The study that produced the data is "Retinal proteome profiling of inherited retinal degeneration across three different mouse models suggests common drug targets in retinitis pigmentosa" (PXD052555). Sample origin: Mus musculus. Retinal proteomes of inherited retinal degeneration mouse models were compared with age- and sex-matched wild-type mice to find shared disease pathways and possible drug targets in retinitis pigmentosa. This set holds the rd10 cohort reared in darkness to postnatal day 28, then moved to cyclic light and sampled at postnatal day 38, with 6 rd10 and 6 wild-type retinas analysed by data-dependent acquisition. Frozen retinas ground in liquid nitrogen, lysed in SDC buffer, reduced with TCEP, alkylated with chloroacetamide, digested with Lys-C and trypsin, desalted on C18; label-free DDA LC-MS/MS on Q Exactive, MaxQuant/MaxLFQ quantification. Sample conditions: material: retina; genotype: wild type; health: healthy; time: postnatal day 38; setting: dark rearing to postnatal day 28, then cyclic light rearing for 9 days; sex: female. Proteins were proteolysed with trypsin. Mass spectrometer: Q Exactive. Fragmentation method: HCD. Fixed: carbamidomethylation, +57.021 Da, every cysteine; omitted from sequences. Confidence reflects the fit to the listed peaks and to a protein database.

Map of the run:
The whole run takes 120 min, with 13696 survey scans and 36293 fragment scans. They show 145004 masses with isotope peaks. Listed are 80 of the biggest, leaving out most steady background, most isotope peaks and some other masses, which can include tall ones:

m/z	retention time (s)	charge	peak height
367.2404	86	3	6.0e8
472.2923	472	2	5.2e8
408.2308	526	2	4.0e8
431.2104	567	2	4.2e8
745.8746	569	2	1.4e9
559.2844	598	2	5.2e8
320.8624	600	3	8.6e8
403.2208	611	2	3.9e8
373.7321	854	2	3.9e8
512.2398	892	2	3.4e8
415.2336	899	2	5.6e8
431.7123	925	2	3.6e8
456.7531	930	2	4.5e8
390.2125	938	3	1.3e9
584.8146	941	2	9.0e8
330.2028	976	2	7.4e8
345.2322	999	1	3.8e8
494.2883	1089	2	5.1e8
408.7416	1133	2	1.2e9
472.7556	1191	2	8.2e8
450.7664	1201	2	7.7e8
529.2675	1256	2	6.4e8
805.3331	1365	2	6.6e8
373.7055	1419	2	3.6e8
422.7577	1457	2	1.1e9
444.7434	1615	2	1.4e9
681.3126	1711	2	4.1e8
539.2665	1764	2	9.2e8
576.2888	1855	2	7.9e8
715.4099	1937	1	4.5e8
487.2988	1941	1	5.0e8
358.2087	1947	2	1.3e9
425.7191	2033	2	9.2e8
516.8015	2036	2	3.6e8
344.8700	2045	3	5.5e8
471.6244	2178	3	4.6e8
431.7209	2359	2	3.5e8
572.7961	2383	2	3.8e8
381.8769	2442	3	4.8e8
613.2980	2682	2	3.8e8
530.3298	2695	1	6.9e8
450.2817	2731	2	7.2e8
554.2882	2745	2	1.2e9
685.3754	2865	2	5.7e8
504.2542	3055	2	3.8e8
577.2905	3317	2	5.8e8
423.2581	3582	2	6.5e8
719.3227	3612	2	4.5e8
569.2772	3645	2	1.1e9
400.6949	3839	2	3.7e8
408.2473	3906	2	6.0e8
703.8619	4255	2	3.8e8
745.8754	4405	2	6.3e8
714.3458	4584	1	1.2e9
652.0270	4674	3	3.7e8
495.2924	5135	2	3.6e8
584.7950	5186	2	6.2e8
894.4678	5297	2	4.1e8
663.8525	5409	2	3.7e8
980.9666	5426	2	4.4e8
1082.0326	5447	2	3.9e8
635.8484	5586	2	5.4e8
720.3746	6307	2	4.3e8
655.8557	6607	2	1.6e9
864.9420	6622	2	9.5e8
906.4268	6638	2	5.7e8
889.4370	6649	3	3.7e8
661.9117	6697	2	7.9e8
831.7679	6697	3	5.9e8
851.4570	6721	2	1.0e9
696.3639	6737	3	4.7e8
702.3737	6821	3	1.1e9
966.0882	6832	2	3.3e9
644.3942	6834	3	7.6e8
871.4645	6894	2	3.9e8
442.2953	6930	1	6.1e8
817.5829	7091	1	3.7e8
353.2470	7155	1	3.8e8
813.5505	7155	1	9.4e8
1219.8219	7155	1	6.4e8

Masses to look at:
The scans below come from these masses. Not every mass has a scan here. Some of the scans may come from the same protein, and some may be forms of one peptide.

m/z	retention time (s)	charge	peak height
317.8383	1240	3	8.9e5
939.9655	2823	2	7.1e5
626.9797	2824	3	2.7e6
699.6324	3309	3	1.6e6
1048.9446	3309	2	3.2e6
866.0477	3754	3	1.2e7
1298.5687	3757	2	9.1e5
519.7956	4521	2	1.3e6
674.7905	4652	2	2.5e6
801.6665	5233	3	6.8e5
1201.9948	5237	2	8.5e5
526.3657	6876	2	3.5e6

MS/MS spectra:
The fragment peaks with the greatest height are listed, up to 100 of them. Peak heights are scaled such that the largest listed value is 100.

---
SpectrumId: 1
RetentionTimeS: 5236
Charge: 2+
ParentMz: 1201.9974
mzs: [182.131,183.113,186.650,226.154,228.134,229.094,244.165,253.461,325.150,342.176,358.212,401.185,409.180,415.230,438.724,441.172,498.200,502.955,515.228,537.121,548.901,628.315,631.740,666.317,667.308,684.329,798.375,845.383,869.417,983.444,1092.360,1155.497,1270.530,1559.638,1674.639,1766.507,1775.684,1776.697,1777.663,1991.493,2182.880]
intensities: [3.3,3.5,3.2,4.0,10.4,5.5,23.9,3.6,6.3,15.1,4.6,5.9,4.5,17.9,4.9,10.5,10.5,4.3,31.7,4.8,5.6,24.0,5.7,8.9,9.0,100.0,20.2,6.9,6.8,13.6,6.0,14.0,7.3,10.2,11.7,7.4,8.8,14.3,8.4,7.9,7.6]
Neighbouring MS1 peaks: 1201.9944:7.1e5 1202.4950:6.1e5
Ions assigned:
244.165,y2
358.212,y3
415.230,y4
684.329,y7
798.375,y8
869.417,y9
983.444,y11
1155.497,y13
1270.530,y14
1674.639,y17
1775.684,y18
401.185,b3
515.228,b4
628.315,b5
226.154,y2-H2O
666.317,y7-H2O
667.308,y7-NH3
498.200,b4-NH3
228.134,int LN
229.094,int NN
342.176,int LNN
441.172,int PGDGN
1776.697,y18 isotope
Likeliest peptide: [Acetyl]-MLNNLTDCEDGDGGANPGDGNPK [firm]

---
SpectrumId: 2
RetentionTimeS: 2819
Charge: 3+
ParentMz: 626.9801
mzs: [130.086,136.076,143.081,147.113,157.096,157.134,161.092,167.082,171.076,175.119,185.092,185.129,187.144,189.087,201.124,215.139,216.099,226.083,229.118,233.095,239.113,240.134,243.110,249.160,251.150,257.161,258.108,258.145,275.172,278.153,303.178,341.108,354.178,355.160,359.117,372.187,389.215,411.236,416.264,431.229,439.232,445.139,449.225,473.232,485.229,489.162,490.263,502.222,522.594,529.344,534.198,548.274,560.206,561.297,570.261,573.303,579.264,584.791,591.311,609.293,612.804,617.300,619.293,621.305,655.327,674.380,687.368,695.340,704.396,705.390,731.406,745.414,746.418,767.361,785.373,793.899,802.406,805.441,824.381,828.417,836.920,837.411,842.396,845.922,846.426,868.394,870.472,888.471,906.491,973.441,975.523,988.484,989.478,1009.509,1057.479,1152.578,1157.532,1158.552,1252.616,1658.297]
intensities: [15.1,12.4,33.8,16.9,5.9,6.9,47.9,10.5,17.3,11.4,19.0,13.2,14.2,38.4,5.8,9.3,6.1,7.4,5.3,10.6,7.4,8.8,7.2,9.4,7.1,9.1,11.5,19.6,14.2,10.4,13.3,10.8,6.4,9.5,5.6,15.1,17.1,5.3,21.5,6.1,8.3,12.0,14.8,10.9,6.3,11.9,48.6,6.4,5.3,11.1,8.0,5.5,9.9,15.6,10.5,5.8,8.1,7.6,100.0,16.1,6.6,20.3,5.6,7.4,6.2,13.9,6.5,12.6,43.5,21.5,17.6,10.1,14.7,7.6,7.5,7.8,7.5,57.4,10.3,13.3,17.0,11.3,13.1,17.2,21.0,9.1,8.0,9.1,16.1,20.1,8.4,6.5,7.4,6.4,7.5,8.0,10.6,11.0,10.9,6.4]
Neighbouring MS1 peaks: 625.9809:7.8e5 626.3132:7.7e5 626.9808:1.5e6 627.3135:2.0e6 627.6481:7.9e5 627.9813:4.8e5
Ions assigned:
147.113,y1
275.172,y2
389.215,y3
490.263,y4
591.311,y5
704.396,y6
805.441,y7
906.491,y8
1252.616,y11
802.406,y14^2
845.922,y15^2
189.087,b2
842.396,b8
973.441,b9
695.340,b13^2
130.086,y1-NH3
257.161,y2-H2O
258.145,y2-NH3
372.187,y3-NH3
473.232,y4-NH3
573.303,y5-H2O
687.368,y6-NH3
888.471,y8-H2O
793.899,y14-NH3^2
836.920,y15-H2O^2
837.411,y15-NH3^2
171.076,b2-H2O
258.108,b3-H2O
609.293,b6-H2O
824.381,b8-H2O
1157.532,b11-H2O
579.264,b11-H2O^2
161.092,a2
621.305,parent-NH3^3
187.144,int TL-CO
215.139,int TL
216.099,int TN
233.095,int MT
239.113,int HT
243.110,int NQ
251.150,int LH
439.232,int STLH
846.426,y15^2 isotope
Likeliest peptide: STSTLHTNMTTLTTNQK [firm]

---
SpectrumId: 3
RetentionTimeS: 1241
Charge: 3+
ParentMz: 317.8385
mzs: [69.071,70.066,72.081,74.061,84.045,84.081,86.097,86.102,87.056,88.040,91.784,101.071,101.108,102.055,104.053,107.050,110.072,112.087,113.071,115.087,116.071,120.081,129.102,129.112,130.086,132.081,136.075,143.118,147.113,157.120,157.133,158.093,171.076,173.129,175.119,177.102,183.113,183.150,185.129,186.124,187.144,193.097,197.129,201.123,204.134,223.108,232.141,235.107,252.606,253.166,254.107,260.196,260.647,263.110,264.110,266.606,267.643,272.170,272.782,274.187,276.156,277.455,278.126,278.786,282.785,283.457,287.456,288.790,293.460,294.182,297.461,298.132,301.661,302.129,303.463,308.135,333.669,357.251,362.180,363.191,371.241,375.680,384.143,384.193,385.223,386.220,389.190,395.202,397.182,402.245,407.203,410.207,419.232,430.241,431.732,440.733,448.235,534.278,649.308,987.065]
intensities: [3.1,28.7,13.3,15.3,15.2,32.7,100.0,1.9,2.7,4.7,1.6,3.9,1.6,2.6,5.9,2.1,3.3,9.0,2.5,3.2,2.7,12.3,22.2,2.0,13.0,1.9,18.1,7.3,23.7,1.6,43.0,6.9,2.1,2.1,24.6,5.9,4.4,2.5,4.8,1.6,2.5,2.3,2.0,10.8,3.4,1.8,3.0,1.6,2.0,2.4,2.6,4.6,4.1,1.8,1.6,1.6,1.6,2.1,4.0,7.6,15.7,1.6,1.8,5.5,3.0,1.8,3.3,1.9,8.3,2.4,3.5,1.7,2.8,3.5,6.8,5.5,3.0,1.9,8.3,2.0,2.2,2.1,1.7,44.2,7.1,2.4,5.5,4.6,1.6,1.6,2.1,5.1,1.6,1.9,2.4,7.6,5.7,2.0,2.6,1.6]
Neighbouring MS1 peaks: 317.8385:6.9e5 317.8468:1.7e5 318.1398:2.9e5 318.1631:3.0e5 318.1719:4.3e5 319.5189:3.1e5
Ions assigned:
175.119,y1
232.141,y2
395.202,y3
276.156,y4^2
333.669,y5^2
384.193,y6^2
440.733,y7^2
185.129,b2
158.093,y1-NH3
534.278,y4-NH3
267.643,y4-NH3^2
649.308,y5-NH3
375.680,y6-NH3^2
431.732,y7-H2O^2
157.133,a2
74.061,T immonium
86.097,L/I immonium
88.040,D immonium
112.087,R-NH3 immonium
129.112,R immonium
136.075,Y immonium
Likeliest peptide: AITDRYGR [firm]

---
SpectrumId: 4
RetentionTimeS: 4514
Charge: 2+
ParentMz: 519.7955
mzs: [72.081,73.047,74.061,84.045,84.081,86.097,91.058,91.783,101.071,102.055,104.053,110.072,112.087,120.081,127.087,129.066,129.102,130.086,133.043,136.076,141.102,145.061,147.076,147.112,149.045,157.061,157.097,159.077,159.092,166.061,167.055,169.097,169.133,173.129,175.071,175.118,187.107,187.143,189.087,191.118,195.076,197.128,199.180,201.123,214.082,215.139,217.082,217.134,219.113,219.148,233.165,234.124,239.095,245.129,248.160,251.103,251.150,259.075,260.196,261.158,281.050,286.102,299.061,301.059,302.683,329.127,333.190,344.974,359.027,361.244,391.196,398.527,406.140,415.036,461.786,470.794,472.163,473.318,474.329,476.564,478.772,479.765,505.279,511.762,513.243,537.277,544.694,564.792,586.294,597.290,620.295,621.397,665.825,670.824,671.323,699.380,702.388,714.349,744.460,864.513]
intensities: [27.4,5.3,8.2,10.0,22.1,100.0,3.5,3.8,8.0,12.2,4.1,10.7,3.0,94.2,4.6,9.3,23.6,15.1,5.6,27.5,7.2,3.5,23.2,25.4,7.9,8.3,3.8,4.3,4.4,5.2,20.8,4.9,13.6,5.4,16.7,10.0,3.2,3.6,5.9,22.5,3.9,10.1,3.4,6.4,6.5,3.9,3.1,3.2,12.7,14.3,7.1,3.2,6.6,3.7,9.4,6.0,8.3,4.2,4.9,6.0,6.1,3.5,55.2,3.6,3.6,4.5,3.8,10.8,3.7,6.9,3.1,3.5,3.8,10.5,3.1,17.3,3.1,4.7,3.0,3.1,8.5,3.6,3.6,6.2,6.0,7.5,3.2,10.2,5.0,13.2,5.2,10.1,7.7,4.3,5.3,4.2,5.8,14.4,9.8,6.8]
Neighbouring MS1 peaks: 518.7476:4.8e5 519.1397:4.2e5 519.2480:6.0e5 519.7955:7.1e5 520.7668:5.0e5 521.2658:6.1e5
Ions assigned:
147.112,y1
260.196,y2
361.244,y3
474.329,y4
621.397,y5
864.513,y8
175.071,b2
129.102,y1-H2O
130.086,y1-NH3
302.683,y5-NH3^2
157.061,b2-H2O
214.082,b3-H2O
147.076,a2
391.196,int GSVF
72.081,V immonium
74.061,T immonium
84.081,K-NH3 immonium
86.097,L/I immonium
120.081,F immonium
Likeliest peptide: SSGSVFITLK [firm]

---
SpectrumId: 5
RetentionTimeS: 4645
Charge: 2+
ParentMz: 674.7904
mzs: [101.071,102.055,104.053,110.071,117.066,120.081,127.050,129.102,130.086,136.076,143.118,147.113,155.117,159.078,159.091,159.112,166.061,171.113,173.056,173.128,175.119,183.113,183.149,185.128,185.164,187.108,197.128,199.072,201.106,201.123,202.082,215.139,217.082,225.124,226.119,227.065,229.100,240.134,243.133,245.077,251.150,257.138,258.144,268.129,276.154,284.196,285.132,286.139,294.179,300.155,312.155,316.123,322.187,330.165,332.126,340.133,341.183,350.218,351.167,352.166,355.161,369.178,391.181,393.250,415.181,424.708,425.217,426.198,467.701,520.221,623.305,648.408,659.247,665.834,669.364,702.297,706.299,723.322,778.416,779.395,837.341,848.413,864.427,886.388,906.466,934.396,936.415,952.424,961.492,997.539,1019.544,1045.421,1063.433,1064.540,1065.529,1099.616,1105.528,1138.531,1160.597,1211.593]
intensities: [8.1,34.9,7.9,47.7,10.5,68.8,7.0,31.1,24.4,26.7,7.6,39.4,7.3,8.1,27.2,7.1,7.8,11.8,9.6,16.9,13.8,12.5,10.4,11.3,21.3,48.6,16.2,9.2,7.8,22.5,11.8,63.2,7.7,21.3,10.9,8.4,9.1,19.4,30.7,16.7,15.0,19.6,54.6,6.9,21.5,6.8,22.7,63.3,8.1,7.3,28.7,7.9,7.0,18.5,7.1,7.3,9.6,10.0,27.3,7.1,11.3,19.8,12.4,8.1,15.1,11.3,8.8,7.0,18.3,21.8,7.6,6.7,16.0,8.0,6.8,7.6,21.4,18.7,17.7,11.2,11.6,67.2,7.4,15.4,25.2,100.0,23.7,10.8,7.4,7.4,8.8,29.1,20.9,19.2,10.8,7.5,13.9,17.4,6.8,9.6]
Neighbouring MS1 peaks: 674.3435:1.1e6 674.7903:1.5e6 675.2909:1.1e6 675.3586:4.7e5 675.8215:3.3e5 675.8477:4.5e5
Ions assigned:
147.113,y1
276.154,y2
391.181,y3
520.221,y4
706.299,y5
837.341,y6
934.396,y7
467.701,y7^2
1063.433,y8
173.056,b2
286.139,b3
415.181,b4
129.102,y1-H2O
130.086,y1-NH3
1045.421,y8-H2O
268.129,b3-H2O
258.144,a3
300.155,int GIE
659.247,int PMWED
102.055,E immonium
104.053,M immonium
159.091,W immonium
Likeliest peptide: DGIEPMWEDEK [firm]

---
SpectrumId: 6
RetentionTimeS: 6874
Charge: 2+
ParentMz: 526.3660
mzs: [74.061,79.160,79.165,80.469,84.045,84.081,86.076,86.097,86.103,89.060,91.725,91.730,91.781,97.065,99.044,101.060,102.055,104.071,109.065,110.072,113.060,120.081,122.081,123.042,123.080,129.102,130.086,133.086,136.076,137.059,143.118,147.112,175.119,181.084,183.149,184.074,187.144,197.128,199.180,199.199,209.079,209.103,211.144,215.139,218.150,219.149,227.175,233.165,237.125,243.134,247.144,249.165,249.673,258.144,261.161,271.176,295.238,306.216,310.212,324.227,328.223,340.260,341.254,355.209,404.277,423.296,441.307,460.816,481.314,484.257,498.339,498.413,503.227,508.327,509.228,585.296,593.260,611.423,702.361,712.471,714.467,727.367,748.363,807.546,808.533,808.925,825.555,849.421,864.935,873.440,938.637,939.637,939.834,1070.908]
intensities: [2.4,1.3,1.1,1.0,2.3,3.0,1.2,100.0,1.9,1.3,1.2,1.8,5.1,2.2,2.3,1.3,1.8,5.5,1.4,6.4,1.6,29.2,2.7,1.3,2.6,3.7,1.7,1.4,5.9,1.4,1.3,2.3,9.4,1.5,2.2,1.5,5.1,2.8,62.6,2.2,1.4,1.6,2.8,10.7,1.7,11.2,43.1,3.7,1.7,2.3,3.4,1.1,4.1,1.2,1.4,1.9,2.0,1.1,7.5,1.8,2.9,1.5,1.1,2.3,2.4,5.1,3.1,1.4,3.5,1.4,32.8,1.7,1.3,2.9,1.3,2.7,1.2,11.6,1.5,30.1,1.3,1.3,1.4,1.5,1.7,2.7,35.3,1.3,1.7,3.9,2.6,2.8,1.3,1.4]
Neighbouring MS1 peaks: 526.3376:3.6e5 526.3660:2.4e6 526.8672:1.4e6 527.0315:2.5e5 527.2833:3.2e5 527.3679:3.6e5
Ions assigned:
175.119,y1
498.339,y4
249.673,y4^2
611.423,y5
306.216,y5^2
712.471,y6
825.555,y7
938.637,y8
227.175,b2
340.260,b3
441.307,b4
271.176,y2-NH3
481.314,y4-NH3
807.546,y7-H2O
808.533,y7-NH3
404.277,y7-H2O^2
460.816,y8-H2O^2
423.296,b4-H2O
199.180,a2
183.149,int LP-CO
187.144,int LT-CO
197.128,int LT-H2O
211.144,int LP
215.139,int LT
310.212,int LLT-H2O
324.227,int LPL
328.223,int LLT
74.061,T immonium
86.097,L/I immonium
939.637,y8 isotope
Likeliest peptide: LLLTLPLLR [firm]

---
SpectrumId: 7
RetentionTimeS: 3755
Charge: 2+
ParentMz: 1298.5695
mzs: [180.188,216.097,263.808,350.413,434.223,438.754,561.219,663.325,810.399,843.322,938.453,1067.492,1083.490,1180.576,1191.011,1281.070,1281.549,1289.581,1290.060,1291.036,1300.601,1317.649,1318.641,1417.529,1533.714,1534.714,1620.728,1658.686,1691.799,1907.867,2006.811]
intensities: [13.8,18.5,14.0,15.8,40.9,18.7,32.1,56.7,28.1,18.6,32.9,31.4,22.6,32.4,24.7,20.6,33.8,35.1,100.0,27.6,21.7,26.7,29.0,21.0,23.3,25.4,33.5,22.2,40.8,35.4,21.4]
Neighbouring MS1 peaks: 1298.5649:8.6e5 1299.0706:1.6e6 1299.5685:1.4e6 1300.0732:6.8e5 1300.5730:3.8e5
Ions assigned:
434.223,y4
663.325,y6
810.399,y7
938.453,y8
1067.492,y9
1180.576,y10
1317.649,y11
1533.714,y13
1620.728,y14
1691.799,y15
1907.867,y17
1191.011,y21^2
216.097,b2
561.219,b5
1658.686,b15
1300.601,y11-NH3
1289.581,parent-H2O^2
1290.060,parent-NH3^2
1318.641,y11 isotope
1534.714,y13 isotope
Likeliest peptide: SQSEEQSEASSEHLEQFTQSAEK [firm]

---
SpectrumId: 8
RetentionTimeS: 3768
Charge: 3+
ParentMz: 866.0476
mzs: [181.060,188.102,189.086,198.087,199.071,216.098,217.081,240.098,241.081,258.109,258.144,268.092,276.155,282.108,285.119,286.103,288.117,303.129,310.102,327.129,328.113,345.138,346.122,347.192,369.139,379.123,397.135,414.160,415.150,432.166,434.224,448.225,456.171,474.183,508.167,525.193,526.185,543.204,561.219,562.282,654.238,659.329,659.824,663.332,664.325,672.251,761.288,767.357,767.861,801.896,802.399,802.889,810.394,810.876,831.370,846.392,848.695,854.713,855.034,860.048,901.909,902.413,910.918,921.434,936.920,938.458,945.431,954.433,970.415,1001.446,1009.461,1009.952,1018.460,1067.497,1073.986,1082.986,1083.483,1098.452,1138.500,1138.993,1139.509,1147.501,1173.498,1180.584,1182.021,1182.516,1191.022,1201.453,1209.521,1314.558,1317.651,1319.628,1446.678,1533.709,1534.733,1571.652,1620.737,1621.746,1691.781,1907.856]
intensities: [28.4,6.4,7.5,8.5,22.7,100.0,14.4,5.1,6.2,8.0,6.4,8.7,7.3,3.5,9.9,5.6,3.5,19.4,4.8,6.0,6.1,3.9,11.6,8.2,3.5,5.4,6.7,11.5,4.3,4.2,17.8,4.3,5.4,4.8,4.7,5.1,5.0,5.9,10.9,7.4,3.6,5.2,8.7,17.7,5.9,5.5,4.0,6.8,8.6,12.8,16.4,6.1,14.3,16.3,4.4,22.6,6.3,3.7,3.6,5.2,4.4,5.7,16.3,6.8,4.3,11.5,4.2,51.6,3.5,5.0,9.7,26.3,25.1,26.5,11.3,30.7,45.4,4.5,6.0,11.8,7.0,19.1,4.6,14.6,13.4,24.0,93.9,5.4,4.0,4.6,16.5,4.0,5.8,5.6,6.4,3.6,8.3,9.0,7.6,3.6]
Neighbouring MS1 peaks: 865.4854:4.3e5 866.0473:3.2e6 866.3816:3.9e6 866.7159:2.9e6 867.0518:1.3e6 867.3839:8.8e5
The same neutral mass as scan 7, at another charge and at about the same time. Recurring here: scan 7's y9, y10, y11, y13, y14, y15, y17 and y21^2.
Ions assigned:
276.155,y2
347.192,y3
434.224,y4
562.282,y5
663.332,y6
810.394,y7
938.458,y8
1067.497,y9
1180.584,y10
1317.651,y11
659.329,y11^2
1446.678,y12
1533.709,y13
767.357,y13^2
1620.737,y14
810.876,y14^2
1691.781,y15
846.392,y15^2
910.918,y16^2
1907.856,y17
954.433,y17^2
1018.460,y18^2
1082.986,y19^2
1147.501,y20^2
1191.022,y21^2
216.098,b2
303.129,b3
432.166,b4
561.219,b5
258.144,y2-H2O
921.434,y8-NH3
901.909,y16-H2O^2
902.413,y16-NH3^2
945.431,y17-H2O^2
1009.461,y18-H2O^2
1009.952,y18-NH3^2
1073.986,y19-H2O^2
1138.500,y20-H2O^2
1138.993,y20-NH3^2
1182.021,y21-H2O^2
1182.516,y21-NH3^2
198.087,b2-H2O
199.071,b2-NH3
285.119,b3-H2O
286.103,b3-NH3
414.160,b4-H2O
415.150,b4-NH3
543.204,b5-H2O
672.251,b6-NH3
188.102,a2
860.048,parent-H2O^3
189.086,int SE-CO
217.081,int SE
240.098,int EQ-H2O
258.109,int EQ
288.117,int SEA
327.129,int QSE-H2O
328.113,int SEE-H2O
345.138,int QSE
346.122,int SEE
474.183,int QSEE
767.861,y13^2 isotope
1083.483,y19^2 isotope
1621.746,y14 isotope
Likeliest peptide: SQSEEQSEASSEHLEQFTQSAEK [firm]

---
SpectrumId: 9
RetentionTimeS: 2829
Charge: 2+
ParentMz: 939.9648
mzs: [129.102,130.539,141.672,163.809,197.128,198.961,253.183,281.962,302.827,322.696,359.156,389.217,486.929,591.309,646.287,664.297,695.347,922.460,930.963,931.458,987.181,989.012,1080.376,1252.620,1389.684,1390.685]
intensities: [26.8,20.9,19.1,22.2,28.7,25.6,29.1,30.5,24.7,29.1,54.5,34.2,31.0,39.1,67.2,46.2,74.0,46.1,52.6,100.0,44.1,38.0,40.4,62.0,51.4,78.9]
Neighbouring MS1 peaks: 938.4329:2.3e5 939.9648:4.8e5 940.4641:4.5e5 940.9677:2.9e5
The same neutral mass as scan 2, in a different charge state and at about the same time. Shared peaks include scan 2's b13^2, y3, y5 and y11.
Ions assigned:
389.217,y3
591.309,y5
1252.620,y11
1389.684,b13
695.347,b13^2
129.102,y1-H2O
359.156,b4-H2O
930.963,parent-H2O^2
931.458,parent-NH3^2
1390.685,b13 isotope
Likeliest peptide: STSTLHTNMTTLTTNQK [good]

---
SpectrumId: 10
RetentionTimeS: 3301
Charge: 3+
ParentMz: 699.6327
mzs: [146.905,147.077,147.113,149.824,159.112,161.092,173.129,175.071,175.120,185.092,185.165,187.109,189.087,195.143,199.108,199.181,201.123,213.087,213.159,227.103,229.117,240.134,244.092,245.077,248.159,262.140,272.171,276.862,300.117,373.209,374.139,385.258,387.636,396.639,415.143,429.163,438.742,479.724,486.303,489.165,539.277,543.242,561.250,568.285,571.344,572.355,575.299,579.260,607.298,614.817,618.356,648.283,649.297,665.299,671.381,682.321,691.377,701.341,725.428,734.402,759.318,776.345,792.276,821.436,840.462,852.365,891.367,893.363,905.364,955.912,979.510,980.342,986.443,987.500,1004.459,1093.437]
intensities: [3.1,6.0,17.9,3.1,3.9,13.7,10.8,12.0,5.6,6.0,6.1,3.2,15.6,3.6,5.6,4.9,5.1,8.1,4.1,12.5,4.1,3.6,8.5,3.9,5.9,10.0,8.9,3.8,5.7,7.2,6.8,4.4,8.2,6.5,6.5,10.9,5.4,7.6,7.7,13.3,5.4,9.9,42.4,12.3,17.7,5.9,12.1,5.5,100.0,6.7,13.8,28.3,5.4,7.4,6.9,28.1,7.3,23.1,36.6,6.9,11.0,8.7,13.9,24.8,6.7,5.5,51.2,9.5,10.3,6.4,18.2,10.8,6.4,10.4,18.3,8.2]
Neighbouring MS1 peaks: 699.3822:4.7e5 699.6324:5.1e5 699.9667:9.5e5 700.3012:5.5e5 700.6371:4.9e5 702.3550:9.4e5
Ions assigned:
147.113,y1
262.140,y2
561.250,y5
648.283,y6
776.345,y7
891.367,y8
1004.459,y9
189.087,b2
980.342,b9
1093.437,b10
543.242,y5-H2O
759.318,y7-NH3
986.443,y9-H2O
161.092,a2
300.117,int SPD
415.143,int PSDD
429.163,int PDTD
Likeliest peptide: TSPDTDSEM[Oxidation]LIDQSPSDDK [firm]

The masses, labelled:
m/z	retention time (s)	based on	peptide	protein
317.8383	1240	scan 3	AITDRYGR	Me2
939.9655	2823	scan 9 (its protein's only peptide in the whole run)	STSTLHTNMTTLTTNQK	Mtnd5 (rests on one peptide)
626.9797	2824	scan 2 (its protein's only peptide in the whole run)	STSTLHTNMTTLTTNQK	Mtnd5 (rests on one peptide)
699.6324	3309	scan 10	TSPDTDSEM[Oxidation]LIDQSPSDDK	Fam169a
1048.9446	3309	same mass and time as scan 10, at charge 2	TSPDTDSEM[Oxidation]LIDQSPSDDK	Fam169a
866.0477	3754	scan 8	SQSEEQSEASSEHLEQFTQSAEK	Fam169a
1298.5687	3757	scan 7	SQSEEQSEASSEHLEQFTQSAEK	Fam169a
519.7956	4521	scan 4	SSGSVFITLK	Srp14
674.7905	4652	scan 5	DGIEPMWEDEK	Eif4e
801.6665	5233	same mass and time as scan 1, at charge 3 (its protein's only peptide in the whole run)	[Acetyl]-MLNNLTDCEDGDGGANPGDGNPK	Slc12a5 (or a close relative) (rests on one peptide)
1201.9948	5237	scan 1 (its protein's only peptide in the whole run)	[Acetyl]-MLNNLTDCEDGDGGANPGDGNPK	Slc12a5 (or a close relative) (rests on one peptide)
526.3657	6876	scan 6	LLLTLPLLR	Esrrb (or a close relative)

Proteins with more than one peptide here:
- Scans 7, 8 and 10: 2 peptides of Soluble lamin-associated protein of 75 kDa (Fam169a, Q5XG69). These scans cover residues 486-504 and 604-626 of its 665 residues.